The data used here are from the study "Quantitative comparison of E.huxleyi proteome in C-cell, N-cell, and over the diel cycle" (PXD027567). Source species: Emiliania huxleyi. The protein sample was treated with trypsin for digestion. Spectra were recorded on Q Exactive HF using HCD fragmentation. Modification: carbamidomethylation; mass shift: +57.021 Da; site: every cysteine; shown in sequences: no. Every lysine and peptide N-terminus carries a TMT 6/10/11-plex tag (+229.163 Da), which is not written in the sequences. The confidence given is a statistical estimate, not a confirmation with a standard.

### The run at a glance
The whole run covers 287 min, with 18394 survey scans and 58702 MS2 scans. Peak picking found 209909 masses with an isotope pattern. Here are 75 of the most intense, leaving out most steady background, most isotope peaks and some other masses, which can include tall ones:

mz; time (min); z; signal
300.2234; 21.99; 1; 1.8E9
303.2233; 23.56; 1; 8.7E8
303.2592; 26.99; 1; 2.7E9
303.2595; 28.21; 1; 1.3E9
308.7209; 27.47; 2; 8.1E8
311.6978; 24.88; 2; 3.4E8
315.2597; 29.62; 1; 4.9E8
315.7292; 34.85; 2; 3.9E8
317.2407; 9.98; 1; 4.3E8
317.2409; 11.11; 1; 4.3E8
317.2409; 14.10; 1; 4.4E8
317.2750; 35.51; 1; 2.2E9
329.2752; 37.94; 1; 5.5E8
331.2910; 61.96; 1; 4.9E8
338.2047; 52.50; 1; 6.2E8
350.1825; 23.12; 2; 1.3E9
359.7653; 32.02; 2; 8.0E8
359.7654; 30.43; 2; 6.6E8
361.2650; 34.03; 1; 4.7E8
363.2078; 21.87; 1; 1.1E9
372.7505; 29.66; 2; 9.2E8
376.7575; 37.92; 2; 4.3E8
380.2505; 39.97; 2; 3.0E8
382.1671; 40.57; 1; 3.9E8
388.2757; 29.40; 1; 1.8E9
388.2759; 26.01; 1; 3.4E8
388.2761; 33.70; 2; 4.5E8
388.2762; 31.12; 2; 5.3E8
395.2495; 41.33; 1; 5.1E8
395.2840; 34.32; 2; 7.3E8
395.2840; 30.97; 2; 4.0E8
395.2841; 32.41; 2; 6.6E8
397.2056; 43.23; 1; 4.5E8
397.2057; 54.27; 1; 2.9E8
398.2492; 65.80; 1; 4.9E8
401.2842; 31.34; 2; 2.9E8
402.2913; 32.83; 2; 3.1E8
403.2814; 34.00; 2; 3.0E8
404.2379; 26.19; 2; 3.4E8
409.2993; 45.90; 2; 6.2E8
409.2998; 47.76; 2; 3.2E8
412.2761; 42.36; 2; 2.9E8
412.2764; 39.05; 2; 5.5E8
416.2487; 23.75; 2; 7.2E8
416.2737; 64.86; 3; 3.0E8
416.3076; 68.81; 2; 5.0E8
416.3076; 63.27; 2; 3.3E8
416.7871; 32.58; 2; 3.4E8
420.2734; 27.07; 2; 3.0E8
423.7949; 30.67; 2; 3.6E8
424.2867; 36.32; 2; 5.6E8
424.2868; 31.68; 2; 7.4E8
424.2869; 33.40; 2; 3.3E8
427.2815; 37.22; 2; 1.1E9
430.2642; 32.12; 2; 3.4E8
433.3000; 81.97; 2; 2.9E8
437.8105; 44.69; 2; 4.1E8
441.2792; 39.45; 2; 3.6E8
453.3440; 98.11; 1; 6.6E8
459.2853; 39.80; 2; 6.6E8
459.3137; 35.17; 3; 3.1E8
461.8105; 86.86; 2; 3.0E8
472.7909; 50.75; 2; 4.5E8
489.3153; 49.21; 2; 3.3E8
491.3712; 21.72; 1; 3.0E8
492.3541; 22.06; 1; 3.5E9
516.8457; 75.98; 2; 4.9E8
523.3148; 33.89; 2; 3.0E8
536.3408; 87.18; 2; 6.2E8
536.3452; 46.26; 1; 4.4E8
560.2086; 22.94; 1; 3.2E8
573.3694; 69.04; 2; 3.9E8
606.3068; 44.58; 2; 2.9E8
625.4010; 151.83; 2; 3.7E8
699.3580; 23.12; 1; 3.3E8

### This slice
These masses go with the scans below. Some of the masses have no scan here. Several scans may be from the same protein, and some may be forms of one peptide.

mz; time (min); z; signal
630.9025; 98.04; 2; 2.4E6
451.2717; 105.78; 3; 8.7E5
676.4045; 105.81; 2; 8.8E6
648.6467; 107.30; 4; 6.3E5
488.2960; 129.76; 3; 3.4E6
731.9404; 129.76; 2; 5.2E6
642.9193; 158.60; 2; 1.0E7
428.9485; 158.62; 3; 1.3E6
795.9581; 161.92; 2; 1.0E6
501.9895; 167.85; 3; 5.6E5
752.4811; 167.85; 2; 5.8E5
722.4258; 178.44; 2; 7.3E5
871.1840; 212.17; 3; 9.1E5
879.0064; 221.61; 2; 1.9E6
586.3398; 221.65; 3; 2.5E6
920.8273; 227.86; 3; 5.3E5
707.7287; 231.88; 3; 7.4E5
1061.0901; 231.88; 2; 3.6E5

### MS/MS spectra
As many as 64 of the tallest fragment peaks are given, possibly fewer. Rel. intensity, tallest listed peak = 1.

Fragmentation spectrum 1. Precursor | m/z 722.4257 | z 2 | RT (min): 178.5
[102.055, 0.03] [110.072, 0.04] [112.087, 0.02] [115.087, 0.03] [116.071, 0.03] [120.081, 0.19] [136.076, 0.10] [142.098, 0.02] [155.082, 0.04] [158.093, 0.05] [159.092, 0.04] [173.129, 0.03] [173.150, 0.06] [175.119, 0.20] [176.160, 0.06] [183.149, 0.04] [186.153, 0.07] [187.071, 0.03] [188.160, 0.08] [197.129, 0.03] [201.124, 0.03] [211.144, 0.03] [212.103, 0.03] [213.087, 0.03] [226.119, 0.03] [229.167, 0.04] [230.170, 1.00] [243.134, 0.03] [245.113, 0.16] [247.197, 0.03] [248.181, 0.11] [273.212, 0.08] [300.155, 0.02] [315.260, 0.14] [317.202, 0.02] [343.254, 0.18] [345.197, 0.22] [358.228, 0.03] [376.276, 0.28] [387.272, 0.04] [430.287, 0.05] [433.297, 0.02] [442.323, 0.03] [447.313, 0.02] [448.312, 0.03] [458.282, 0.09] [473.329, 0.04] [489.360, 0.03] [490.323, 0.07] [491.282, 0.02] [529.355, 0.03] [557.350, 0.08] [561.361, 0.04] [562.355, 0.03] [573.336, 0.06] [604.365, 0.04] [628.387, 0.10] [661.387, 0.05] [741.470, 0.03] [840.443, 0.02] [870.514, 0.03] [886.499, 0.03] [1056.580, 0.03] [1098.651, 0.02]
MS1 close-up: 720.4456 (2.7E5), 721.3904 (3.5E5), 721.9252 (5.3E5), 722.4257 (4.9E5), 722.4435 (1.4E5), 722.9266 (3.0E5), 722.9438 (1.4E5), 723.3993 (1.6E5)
Proposed sequence: DIVALEGEIVR via the M+1 peak
Confidence: 0.85
Lower-ranked matches: anything else - 0.15
Identified fragments: {"imm. E": 102.055, "imm. R-NH3": 112.087, "y1-NH3": 158.093, "y1": 175.119, "whole tag": 230.170, "internal-LEG": 300.155, "a1": 317.202, "b1": 345.197, "y3": 387.272, "a2": 430.287, "b2": 458.282, "a3": 529.355, "b3": 557.350, "y5": 573.336, "b4": 628.387, "b5": 741.470, "b6": 870.514, "y8": 886.499, "b8": 1056.580, "y10": 1098.651}

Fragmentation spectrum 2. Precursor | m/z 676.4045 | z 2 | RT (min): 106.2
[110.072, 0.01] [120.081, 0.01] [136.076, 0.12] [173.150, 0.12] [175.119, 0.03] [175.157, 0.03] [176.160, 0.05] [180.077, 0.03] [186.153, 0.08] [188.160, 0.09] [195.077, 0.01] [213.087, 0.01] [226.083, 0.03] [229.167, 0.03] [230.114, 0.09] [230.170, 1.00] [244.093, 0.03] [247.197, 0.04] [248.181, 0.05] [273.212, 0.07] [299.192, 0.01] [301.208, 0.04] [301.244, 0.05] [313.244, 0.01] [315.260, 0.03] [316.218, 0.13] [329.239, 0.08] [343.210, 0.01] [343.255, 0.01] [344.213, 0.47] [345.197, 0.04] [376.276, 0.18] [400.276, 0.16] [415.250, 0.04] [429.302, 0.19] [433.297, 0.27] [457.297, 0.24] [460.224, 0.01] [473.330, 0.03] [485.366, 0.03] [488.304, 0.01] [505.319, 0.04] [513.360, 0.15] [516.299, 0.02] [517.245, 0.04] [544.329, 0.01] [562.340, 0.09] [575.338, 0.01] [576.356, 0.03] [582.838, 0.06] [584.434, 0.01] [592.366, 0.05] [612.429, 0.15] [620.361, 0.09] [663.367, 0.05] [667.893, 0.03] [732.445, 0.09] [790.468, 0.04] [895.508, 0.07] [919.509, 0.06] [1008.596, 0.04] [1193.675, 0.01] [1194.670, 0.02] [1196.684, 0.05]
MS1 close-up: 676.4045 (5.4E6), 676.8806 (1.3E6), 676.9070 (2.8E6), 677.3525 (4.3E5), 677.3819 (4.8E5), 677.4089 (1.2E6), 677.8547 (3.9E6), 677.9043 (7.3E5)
Proposed sequence: ANTFLAEK
Confidence: 0.90
Protein: Malate dehydrogenase (EHUX00137_LOCUS32190, A0A7S3WRC0)
Identified fragments: {"imm. F": 120.081, "whole tag": 230.170, "a1": 273.212, "b1": 301.208, "y1": 376.276, "b2": 415.250, "a3": 488.304, "y2": 505.319, "b3": 516.299, "y3": 576.356, "b4": 663.367, "prec-NH3(2+)": 667.893}

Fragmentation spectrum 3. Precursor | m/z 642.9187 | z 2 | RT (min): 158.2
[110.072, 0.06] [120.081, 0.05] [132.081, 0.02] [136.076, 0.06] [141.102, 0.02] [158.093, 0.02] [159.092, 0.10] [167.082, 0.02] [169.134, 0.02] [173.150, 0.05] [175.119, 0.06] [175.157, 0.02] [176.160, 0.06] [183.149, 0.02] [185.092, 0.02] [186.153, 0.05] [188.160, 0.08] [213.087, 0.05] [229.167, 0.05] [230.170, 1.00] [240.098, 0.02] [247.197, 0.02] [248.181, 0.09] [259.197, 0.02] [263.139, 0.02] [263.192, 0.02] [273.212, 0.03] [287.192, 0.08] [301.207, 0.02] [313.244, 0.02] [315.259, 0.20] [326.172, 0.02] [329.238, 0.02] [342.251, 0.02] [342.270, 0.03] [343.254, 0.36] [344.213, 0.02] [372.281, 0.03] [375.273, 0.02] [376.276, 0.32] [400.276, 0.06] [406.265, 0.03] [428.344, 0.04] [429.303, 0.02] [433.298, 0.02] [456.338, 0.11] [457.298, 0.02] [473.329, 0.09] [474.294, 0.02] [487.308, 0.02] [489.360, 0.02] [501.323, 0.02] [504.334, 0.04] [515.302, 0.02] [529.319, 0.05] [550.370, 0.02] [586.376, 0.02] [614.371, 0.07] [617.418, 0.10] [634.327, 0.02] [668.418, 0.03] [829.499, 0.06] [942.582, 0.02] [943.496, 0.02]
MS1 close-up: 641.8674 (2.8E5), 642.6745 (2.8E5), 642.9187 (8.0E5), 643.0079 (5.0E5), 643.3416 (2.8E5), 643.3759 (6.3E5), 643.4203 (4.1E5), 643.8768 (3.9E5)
Proposed sequence: LLPDLQK
Confidence: 0.95
Protein: Malate dehydrogenase (EHUX00137_LOCUS32190, A0A7S3WRC0)
Identified fragments: {"whole tag": 230.170, "a1": 315.259, "internal-LPD": 326.172, "b1": 343.254, "y1": 376.276, "a2": 428.344, "b2": 456.338, "y2-NH3": 487.308, "y2": 504.334, "y3": 617.418, "b4": 668.418, "y5": 829.499, "y6": 942.582}

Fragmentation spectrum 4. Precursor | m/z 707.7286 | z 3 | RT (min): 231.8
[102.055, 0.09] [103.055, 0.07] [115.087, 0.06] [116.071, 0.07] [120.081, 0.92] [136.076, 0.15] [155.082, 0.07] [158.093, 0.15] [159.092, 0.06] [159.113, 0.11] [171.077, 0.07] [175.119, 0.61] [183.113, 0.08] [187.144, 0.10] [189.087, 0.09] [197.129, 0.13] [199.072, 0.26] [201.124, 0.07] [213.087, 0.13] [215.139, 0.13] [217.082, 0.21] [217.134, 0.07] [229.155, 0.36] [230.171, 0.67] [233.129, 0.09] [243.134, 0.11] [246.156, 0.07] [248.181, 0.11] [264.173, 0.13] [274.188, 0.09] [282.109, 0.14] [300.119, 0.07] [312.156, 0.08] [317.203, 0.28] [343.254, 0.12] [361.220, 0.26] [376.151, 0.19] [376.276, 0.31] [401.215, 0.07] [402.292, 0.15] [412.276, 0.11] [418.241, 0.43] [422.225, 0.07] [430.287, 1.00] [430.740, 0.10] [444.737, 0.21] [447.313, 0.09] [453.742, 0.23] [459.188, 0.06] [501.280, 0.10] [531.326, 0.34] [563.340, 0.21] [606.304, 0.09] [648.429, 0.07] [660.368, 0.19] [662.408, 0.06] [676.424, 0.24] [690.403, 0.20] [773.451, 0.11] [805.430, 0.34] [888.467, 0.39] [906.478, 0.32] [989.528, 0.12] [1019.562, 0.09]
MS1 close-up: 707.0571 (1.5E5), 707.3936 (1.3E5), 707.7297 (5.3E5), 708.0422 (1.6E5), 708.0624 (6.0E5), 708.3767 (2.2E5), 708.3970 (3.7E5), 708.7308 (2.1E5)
Proposed sequence: SLPYDTLLSELEIGSVR
Confidence: 0.99
Protein: PCI domain-containing protein (EMIHUDRAFT_200140, R1DVY9)
Identified fragments: {"imm. E": 102.055, "imm. Y": 136.076, "y1-NH3": 158.093, "y1": 175.119, "internal-LS-H2O": 183.113, "internal-TL-CO": 187.144, "internal-DT-CO": 189.087, "internal-TL-H2O": 197.129, "internal-DT-H2O": 199.072, "internal-LS": 201.124, "internal-TL": 215.139, "internal-DT": 217.082, "whole tag": 230.171, "internal-EL": 243.134, "y2": 274.188, "b1": 317.203, "y3": 361.220, "internal-PYD": 376.151, "y4-NH3": 401.215, "a2": 402.292, "b2-H2O": 412.276, "y4": 418.241, "b2": 430.287, "y5": 531.326, "y6": 660.368, "a4": 662.408, "b4": 690.403, "y7": 773.451, "b5": 805.430, "b6-H2O": 888.467, "b6": 906.478, "y9": 989.528, "b7": 1019.562}

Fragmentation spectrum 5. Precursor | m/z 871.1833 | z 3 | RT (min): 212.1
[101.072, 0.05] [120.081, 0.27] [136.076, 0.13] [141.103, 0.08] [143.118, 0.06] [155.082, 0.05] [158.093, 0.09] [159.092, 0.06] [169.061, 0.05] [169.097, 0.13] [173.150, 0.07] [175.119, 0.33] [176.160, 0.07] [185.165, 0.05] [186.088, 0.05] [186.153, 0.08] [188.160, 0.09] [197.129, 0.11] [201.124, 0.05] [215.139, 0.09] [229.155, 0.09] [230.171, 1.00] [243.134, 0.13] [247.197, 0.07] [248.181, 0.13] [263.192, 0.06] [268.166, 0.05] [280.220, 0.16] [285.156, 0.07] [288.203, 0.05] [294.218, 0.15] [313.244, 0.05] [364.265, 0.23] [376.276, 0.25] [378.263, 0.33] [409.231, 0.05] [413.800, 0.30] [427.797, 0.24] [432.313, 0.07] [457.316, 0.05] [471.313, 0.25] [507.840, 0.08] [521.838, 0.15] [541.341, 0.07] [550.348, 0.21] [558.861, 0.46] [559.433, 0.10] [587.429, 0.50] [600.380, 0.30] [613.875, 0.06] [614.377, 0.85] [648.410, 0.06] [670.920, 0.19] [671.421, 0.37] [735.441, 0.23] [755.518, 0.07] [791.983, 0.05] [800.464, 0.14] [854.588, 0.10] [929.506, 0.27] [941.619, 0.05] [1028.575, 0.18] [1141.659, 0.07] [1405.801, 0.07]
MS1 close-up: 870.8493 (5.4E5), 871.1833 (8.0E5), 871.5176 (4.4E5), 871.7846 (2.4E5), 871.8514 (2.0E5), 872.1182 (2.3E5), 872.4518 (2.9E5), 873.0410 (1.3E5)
Proposed sequence: KPAVSTGQLELVEEGLNVLR via the M+1 peak
Confidence: 0.99
Protein: GB1/RHD3-type G domain-containing protein (EHUX00137_LOCUS28070, A0A7S3SXR5)
Identified fragments: {"imm. Q": 101.072, "internal-PA-CO": 141.103, "y1-NH3": 158.093, "internal-PA": 169.097, "y1": 175.119, "internal-GQ": 186.088, "internal-LE-CO": 215.139, "whole tag": 230.171, "internal-LE": 243.134, "internal-PAV": 268.166, "internal-GLN": 285.156, "y2": 288.203, "b1(2+)": 294.218, "b3(2+)": 378.263, "b4(2+)": 427.797, "b5(2+)": 471.313, "b6(2+)": 521.838, "b7-H2O(2+)": 541.341, "b7(2+)": 550.348, "a1": 559.433, "b1": 587.429, "b8(2+)": 614.377, "b9(2+)": 670.920, "y6": 671.421, "b10(2+)": 735.441, "b3": 755.518, "b11(2+)": 791.983, "y7": 800.464, "b4": 854.588, "y8": 929.506, "b5": 941.619, "y9": 1028.575, "y10": 1141.659}

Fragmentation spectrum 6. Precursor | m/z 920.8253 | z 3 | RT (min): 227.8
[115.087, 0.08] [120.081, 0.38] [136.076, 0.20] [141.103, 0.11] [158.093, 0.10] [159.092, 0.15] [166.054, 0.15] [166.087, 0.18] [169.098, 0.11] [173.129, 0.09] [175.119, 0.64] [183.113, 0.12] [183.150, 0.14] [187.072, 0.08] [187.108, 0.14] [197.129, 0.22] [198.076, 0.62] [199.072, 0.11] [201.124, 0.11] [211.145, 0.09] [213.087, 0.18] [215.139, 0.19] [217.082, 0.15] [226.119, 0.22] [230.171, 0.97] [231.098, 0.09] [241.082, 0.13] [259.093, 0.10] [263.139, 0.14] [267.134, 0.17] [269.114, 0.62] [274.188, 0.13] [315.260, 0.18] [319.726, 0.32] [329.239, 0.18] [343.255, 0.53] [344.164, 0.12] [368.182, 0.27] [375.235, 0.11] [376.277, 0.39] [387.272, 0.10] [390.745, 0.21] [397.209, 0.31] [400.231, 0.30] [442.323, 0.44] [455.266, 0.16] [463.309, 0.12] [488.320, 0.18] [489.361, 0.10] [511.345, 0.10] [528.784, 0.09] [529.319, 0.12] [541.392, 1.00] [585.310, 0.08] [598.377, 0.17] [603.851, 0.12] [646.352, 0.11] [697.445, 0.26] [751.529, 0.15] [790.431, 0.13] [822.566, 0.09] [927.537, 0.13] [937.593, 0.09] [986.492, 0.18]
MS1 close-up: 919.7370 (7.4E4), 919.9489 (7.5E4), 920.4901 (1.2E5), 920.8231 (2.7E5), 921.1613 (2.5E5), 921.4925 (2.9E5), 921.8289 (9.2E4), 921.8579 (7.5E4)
Proposed sequence: VLVPIADASEEIELSCTTDTLVR
Confidence: 0.90
Protein: DJ-1/PfpI domain-containing protein (EMIHUDRAFT_445645, R1E2I3)
Identified fragments: {"y1-NH3": 158.093, "y1": 175.119, "whole tag": 230.171, "y2": 274.188, "b1": 329.239, "y3": 387.272, "internal-PIAD": 397.209, "b2": 442.323, "y4": 488.320, "b3": 541.392, "b5": 751.529, "b6": 822.566, "b7": 937.593}

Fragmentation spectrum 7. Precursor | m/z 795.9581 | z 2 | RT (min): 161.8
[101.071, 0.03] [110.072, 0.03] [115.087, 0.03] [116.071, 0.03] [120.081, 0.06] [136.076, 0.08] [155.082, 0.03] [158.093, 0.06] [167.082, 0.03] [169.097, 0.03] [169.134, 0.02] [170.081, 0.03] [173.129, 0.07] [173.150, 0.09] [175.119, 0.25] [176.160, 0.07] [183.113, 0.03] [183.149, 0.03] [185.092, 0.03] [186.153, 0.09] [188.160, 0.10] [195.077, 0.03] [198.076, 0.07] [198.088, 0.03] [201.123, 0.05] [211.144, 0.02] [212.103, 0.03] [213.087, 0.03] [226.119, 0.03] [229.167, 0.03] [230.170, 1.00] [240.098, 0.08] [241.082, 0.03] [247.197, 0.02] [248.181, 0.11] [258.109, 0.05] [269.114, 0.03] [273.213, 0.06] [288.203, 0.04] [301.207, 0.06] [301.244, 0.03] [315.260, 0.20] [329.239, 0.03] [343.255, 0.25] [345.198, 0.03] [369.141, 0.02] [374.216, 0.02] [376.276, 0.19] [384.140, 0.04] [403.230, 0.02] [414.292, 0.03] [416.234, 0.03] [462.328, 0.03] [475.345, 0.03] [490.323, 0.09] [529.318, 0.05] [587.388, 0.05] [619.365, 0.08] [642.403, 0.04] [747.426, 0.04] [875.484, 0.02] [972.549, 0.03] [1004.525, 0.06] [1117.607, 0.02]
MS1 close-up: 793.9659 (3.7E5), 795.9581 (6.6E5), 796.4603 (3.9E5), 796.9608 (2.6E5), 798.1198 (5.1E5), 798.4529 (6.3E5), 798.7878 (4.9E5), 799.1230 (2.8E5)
Proposed sequence: LFEQQELVTVR
Confidence: 0.99
Protein: GB1/RHD3-type G domain-containing protein (EHUX00137_LOCUS28070, A0A7S3SXR5)
Identified fragments: {"imm. Q": 101.071, "imm. F": 120.081, "y1-NH3": 158.093, "y1": 175.119, "whole tag": 230.170, "a1": 315.260, "b1": 343.255, "a2": 462.328, "b2": 490.323, "y5": 587.388, "b3": 619.365, "b4": 747.426, "b5": 875.484, "y8": 972.549, "b6": 1004.525, "b7": 1117.607}

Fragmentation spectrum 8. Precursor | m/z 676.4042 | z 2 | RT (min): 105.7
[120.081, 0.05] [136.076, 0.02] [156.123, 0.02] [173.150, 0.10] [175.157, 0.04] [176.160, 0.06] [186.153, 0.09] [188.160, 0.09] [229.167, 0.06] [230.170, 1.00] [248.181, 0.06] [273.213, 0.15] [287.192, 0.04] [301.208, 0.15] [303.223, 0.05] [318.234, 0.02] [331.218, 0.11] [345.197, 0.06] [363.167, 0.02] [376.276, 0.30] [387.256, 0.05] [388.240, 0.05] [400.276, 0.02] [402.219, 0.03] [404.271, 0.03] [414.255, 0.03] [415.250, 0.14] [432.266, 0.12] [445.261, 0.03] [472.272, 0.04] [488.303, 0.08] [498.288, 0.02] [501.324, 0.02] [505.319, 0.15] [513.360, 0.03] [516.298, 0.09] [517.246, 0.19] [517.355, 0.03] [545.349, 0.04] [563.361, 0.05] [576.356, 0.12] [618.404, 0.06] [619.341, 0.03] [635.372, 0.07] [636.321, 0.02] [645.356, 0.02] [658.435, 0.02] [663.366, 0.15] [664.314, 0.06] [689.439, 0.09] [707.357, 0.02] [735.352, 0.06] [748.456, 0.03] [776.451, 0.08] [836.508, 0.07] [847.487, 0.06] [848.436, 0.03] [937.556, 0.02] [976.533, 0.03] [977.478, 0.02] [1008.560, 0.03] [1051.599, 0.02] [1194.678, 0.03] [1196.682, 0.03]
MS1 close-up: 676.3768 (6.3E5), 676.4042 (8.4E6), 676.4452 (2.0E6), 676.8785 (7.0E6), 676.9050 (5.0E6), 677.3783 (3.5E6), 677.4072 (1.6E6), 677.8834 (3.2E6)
Same precursor as scan 2. The peaks in common include that scan's b1, b2, b3, b4, y1, y2 and y3.
Proposed sequence: ANTFLAEK
Confidence: 0.99
Protein: Malate dehydrogenase (EHUX00137_LOCUS32190, A0A7S3WRC0)
Identified fragments: {"imm. F": 120.081, "whole tag": 230.170, "a1": 273.213, "b1": 301.208, "internal-NTF": 363.167, "y1": 376.276, "a2": 387.256, "b2": 415.250, "a3": 488.303, "b3-H2O": 498.288, "y2": 505.319, "b3": 516.298, "y3": 576.356, "a4": 635.372, "b4-H2O": 645.356, "b4": 663.366, "y4": 689.439, "a5": 748.456, "b5": 776.451, "y5": 836.508, "b6": 847.487, "y6": 937.556, "b7": 976.533, "y7": 1051.599}
Looks chimeric with: DGDFAIEK, charge 2, m/z 676.88; its peaks: b2 402.219, b3 517.246, y3 618.404, b4 664.314, b5 735.352, b6 848.436, b7 977.478, y7 1008.560

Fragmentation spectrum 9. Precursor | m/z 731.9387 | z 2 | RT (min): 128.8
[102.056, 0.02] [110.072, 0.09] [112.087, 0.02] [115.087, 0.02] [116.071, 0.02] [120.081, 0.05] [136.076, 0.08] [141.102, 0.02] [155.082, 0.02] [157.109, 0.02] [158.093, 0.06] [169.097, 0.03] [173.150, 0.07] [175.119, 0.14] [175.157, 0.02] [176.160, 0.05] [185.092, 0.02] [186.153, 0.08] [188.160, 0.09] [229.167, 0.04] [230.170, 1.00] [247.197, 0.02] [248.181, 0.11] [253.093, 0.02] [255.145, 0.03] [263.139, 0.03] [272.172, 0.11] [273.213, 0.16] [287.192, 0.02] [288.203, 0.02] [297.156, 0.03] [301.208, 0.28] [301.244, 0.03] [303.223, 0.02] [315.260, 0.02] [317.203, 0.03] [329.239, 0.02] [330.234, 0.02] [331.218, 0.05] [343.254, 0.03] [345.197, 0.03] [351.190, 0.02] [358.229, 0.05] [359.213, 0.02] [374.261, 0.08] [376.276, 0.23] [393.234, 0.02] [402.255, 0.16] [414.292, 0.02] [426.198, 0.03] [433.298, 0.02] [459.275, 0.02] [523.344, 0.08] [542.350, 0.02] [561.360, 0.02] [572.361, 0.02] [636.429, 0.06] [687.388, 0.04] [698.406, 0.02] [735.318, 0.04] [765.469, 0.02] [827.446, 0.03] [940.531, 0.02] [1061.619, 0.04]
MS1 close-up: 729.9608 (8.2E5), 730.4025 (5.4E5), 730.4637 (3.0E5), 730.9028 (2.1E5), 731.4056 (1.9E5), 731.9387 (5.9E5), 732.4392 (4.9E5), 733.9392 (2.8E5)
Proposed sequence: ATPAQELFK
Confidence: 0.99
Protein: GB1/RHD3-type G domain-containing protein (EHUX00137_LOCUS28070, A0A7S3SXR5)
Identified fragments: {"imm. E": 102.056, "imm. F": 120.081, "whole tag": 230.170, "a1": 273.213, "internal-PAQ": 297.156, "b1": 301.208, "a2": 374.261, "y1": 376.276, "b2": 402.255, "internal-PAQE": 426.198, "y2": 523.344, "y3": 636.429, "b5": 698.406, "y4": 765.469, "b6": 827.446, "b7": 940.531, "y7": 1061.619}

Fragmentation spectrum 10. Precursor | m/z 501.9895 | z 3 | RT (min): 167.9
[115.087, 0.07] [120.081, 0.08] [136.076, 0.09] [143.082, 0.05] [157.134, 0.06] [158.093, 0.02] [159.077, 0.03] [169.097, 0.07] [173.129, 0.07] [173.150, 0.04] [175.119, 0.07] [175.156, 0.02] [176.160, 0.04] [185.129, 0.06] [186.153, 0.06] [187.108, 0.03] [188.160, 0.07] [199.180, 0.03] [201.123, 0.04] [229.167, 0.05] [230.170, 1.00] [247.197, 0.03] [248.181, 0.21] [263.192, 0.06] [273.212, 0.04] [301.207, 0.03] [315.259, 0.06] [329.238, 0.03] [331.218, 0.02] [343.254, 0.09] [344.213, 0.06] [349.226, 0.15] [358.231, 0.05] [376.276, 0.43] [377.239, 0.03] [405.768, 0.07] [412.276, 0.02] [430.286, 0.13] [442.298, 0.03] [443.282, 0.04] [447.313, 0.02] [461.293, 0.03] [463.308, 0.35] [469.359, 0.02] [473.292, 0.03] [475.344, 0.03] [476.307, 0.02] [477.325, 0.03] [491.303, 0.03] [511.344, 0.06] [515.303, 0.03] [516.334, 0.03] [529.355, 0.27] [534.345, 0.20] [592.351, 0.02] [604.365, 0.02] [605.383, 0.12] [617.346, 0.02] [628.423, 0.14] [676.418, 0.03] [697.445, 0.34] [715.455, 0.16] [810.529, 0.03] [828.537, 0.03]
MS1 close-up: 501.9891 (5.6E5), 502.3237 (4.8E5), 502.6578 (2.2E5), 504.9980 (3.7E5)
Proposed sequence: LSVVSLAAASK
Confidence: 0.99
Protein: PCI domain-containing protein (EMIHUDRAFT_200140, R1DVY9)
Identified fragments: {"internal-AA-CO": 115.087, "internal-AA": 143.082, "internal-LA-CO": 157.134, "internal-AS": 159.077, "internal-SV-H2O": 169.097, "internal-SL-CO": 173.129, "internal-LA": 185.129, "internal-SV": 187.108, "internal-SL": 201.123, "whole tag": 230.170, "a1": 315.259, "b1": 343.254, "y1": 376.276, "b2-H2O": 412.276, "b2": 430.286, "y2": 463.308, "b3-H2O": 511.344, "y3-H2O": 516.334, "b3": 529.355, "y3": 534.345, "y4": 605.383, "b4": 628.423, "y5": 676.418, "b5-H2O": 697.445, "b5": 715.455, "b6-H2O": 810.529, "b6": 828.537}

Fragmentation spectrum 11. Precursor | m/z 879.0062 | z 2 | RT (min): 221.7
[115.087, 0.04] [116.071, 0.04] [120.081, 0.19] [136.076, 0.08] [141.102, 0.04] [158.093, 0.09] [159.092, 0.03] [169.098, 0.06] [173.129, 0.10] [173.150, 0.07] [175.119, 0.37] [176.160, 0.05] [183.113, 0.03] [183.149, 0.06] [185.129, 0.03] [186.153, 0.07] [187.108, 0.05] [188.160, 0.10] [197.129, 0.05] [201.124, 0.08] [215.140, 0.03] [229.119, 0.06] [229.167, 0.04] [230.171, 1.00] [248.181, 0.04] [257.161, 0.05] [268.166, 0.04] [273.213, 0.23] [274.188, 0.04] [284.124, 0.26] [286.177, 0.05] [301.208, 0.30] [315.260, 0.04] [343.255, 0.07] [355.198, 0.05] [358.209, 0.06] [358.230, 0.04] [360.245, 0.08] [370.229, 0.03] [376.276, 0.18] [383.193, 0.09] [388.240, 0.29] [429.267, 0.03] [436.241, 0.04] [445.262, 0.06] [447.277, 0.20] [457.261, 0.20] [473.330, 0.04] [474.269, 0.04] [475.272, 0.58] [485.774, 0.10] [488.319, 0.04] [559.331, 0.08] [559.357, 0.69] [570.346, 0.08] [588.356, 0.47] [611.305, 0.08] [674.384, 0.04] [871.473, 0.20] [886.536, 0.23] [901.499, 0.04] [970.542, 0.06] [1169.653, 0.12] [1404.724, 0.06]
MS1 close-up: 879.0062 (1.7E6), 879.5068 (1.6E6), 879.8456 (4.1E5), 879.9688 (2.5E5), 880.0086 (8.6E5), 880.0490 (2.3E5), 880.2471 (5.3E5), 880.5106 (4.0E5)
Proposed sequence: ASSLPADVLDALTVR
Confidence: 0.99
Protein: Malate dehydrogenase (EHUX00137_LOCUS32190, A0A7S3WRC0)
Identified fragments: {"internal-PA-CO": 141.102, "y1-NH3": 158.093, "internal-PA": 169.098, "internal-SL-CO": 173.129, "y1": 175.119, "internal-SL-H2O": 183.113, "internal-AL": 185.129, "internal-LT-H2O": 197.129, "internal-SL": 201.124, "internal-LT": 215.140, "internal-LD": 229.119, "whole tag": 230.171, "y2-NH3": 257.161, "internal-ALT-H2O": 268.166, "a1": 273.213, "y2": 274.188, "internal-PAD": 284.124, "internal-ALT": 286.177, "b1": 301.208, "y3-NH3": 358.209, "a2": 360.245, "b2-H2O": 370.229, "internal-PADV": 383.193, "b2": 388.240, "a3": 447.277, "b3-H2O": 457.261, "b3": 475.272, "y4": 488.319, "y5": 559.357, "b4-H2O": 570.346, "b4": 588.356, "internal-PADVLD": 611.305, "y6": 674.384, "b7": 871.473, "y8": 886.536, "b8": 970.542, "y11": 1169.653}

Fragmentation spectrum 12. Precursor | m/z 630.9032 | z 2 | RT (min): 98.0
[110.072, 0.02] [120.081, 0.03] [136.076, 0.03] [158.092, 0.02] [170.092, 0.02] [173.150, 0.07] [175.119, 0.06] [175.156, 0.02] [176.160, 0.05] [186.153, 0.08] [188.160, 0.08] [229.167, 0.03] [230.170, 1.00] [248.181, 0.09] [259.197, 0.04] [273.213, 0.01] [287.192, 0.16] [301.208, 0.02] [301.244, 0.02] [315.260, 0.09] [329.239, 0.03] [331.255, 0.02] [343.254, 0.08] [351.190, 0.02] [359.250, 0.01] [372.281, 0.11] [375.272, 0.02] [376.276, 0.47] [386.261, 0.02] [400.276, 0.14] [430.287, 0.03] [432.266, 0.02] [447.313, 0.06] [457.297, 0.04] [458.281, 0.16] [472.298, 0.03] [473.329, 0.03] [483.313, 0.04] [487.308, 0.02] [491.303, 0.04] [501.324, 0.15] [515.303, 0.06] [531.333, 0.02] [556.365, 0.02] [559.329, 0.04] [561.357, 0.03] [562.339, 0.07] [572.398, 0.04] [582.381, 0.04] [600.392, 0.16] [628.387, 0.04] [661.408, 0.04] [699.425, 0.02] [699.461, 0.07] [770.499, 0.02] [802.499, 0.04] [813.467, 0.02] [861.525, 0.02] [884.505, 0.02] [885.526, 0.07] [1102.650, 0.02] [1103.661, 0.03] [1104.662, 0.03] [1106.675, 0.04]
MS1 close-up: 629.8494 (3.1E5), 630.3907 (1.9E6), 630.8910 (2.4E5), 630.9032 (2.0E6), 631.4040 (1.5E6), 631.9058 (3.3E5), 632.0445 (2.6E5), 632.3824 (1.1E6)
Proposed sequence: GLTVVADK
Confidence: 0.99
Protein: DJ-1/PfpI domain-containing protein (EMIHUDRAFT_445645, R1E2I3)
Identified fragments: {"whole tag": 230.170, "a1": 259.197, "b1": 287.192, "y1-NH3": 359.250, "a2": 372.281, "y1": 376.276, "b2": 400.276, "a3": 473.329, "b3-H2O": 483.313, "y2": 491.303, "b3": 501.324, "y3": 562.339, "a4": 572.398, "b4-H2O": 582.381, "b4": 600.392, "y4": 661.408, "b5": 699.461, "b6": 770.499, "y6": 861.525, "b7": 885.526}
Looks chimeric with: LDGIANAK, charge 2, m/z 630.39; its peaks: y2 447.313, b2 458.281, b3 515.303, y3 561.357, b4 628.387, b5 699.425, y6 802.499, b6 813.467, b7 884.505

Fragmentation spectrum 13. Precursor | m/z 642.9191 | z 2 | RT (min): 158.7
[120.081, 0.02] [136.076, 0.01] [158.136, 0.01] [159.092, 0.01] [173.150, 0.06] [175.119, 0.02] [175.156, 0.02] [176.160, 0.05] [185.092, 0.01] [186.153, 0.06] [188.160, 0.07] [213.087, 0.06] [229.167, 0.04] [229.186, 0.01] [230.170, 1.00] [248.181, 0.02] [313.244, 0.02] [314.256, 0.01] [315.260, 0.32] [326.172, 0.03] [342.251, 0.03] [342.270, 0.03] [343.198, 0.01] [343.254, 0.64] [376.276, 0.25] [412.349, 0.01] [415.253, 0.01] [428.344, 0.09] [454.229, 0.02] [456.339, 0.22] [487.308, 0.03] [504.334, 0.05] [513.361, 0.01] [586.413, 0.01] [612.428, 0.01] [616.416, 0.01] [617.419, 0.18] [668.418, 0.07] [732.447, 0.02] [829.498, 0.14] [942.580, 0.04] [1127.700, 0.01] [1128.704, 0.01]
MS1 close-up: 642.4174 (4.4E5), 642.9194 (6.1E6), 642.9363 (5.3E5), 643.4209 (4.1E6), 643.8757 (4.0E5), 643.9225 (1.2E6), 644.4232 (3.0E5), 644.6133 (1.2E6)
The same precursor as scan 3. The peaks in common include that scan's b1, b2, b4, y1, y2, y3, y5 and y6.
Proposed sequence: LLPDLQK
Confidence: 0.99
Protein: Malate dehydrogenase (EHUX00137_LOCUS32190, A0A7S3WRC0)
Identified fragments: {"internal-PD-CO": 185.092, "internal-PD": 213.087, "whole tag": 230.170, "a1": 315.260, "internal-LPD": 326.172, "b1": 343.254, "y1": 376.276, "y5(2+)": 415.253, "a2": 428.344, "internal-PDLQ": 454.229, "b2": 456.339, "y2-NH3": 487.308, "y2": 504.334, "y3": 617.419, "b4": 668.418, "y4": 732.447, "y5": 829.498, "y6": 942.580}

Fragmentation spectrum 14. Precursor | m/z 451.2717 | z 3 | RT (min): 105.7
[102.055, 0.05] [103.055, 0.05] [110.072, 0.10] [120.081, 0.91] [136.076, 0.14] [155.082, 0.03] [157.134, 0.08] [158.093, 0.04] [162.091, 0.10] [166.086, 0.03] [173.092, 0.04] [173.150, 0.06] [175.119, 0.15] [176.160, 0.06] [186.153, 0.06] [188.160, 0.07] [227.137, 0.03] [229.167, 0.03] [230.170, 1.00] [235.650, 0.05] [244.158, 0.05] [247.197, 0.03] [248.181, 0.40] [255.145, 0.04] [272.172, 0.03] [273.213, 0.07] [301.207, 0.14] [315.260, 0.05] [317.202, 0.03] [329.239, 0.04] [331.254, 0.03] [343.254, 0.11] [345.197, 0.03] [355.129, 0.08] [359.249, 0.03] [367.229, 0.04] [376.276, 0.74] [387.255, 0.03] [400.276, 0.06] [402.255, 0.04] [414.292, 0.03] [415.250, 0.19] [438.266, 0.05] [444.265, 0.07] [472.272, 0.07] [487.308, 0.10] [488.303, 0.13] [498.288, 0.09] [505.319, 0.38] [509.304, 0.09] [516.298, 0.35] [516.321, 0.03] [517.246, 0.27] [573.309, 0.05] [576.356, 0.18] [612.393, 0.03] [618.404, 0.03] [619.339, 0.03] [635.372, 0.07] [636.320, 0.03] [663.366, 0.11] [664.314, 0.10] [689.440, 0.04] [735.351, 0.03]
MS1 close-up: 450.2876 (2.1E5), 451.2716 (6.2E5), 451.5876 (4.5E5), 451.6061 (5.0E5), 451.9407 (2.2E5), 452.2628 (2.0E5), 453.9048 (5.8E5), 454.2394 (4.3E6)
Same neutral mass as scan 8, in a different charge state and at about the same time. The peaks in common include scan 8's b1, b2, b3, b4, y1, y2, y3 and y4.
Proposed sequence: ANTFLAEK
Confidence: 0.99
Protein: Malate dehydrogenase (EHUX00137_LOCUS32190, A0A7S3WRC0)
Identified fragments: {"imm. E": 102.055, "imm. F": 120.081, "whole tag": 230.170, "y2-H2O(2+)": 244.158, "a1": 273.213, "b1": 301.207, "y1-NH3": 359.249, "y1": 376.276, "a2": 387.255, "b2": 415.250, "y2-H2O": 487.308, "a3": 488.303, "b3-H2O": 498.288, "y2": 505.319, "b3": 516.298, "y3": 576.356, "a4": 635.372, "b4": 663.366, "y4": 689.440}

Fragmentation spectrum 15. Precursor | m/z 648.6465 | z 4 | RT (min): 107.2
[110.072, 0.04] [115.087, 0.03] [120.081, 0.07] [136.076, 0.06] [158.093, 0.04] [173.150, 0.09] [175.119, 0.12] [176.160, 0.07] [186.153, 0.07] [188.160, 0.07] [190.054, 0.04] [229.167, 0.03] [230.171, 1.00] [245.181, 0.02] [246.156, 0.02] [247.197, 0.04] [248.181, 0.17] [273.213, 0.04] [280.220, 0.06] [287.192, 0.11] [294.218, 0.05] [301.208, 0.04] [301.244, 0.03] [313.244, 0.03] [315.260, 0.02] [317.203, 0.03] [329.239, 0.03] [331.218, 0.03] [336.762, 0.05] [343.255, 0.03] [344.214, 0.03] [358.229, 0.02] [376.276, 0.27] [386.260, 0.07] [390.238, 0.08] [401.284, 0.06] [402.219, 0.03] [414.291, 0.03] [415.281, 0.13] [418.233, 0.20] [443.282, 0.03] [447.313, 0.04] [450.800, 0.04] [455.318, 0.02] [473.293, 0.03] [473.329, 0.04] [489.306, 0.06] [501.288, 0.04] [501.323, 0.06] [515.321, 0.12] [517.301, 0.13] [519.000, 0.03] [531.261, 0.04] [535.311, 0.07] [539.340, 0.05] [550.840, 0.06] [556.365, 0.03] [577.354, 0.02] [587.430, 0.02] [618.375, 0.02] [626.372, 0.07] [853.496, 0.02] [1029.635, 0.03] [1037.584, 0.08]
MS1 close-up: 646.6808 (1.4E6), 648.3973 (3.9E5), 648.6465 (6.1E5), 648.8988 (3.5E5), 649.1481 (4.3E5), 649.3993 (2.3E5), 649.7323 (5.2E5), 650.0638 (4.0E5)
Proposed sequence: KLEAEAPKPSGGLSYK
Confidence: 0.99
Protein: a variant or close relative of GB1/RHD3-type G domain-containing protein (EHUX00137_LOCUS28070, A0A7S3SXR5)
Identified fragments: {"imm. Y": 136.076, "whole tag": 230.171, "b1(2+)": 294.218, "y1": 376.276, "b3(2+)": 415.281, "b4(2+)": 450.800, "b5(2+)": 515.321, "b8(3+)": 519.000, "y2": 539.340, "b6(2+)": 550.840, "b1": 587.430, "b12(3+)": 618.375, "y3": 626.372, "y6": 853.496, "b5": 1029.635, "y8": 1037.584}

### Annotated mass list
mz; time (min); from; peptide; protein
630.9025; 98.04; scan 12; GLTVVADK; DJ-1/PfpI domain-containing protein (R1E2I3)
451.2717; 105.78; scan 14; ANTFLAEK; Malate dehydrogenase (A0A7S3WRC0)
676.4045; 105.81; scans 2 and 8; ANTFLAEK; Malate dehydrogenase (A0A7S3WRC0)
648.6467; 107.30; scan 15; KLEAEAPKPSGGLSYK; a variant or close relative of GB1/RHD3-type G domain-containing protein (A0A7S3SXR5)
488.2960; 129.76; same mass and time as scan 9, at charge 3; ATPAQELFK; GB1/RHD3-type G domain-containing protein (A0A7S3SXR5)
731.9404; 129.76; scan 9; ATPAQELFK; GB1/RHD3-type G domain-containing protein (A0A7S3SXR5)
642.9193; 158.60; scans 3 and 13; LLPDLQK; Malate dehydrogenase (A0A7S3WRC0)
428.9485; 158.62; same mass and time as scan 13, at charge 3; LLPDLQK; Malate dehydrogenase (A0A7S3WRC0)
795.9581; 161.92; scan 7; LFEQQELVTVR; GB1/RHD3-type G domain-containing protein (A0A7S3SXR5)
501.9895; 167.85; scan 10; LSVVSLAAASK; PCI domain-containing protein (R1DVY9)
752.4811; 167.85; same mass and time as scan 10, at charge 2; LSVVSLAAASK; PCI domain-containing protein (R1DVY9)
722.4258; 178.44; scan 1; DIVALEGEIVR via the M+1 peak; -
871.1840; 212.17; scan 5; KPAVSTGQLELVEEGLNVLR via the M+1 peak; GB1/RHD3-type G domain-containing protein (A0A7S3SXR5)
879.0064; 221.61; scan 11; ASSLPADVLDALTVR; Malate dehydrogenase (A0A7S3WRC0)
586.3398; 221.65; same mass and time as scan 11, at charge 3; ASSLPADVLDALTVR; Malate dehydrogenase (A0A7S3WRC0)
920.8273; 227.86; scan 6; VLVPIADASEEIELSCTTDTLVR; DJ-1/PfpI domain-containing protein (R1E2I3)
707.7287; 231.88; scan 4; SLPYDTLLSELEIGSVR; PCI domain-containing protein (R1DVY9)
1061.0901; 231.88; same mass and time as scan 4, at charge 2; SLPYDTLLSELEIGSVR; PCI domain-containing protein (R1DVY9)

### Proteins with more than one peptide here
- Scans 2, 3, 8, 11, 13 and 14: 3 peptides of Malate dehydrogenase (EHUX00137_LOCUS32190, A0A7S3WRC0). These scans cover residues 206-213, 244-258 and 348-354 of its 364 residues.
- Scans 4 and 10: 2 peptides of PCI domain-containing protein (EMIHUDRAFT_200140, R1DVY9). These scans cover residues 101-128 of its 219 residues.
- Scans 5, 7, 9 and 15: 4 peptides of GB1/RHD3-type G domain-containing protein (EHUX00137_LOCUS28070, A0A7S3SXR5) or of its close relatives.
- Scans 6 and 12: 2 peptides of DJ-1/PfpI domain-containing protein (EMIHUDRAFT_445645, R1E2I3). These scans cover residues 4-26 and 49-56 of its 188 residues.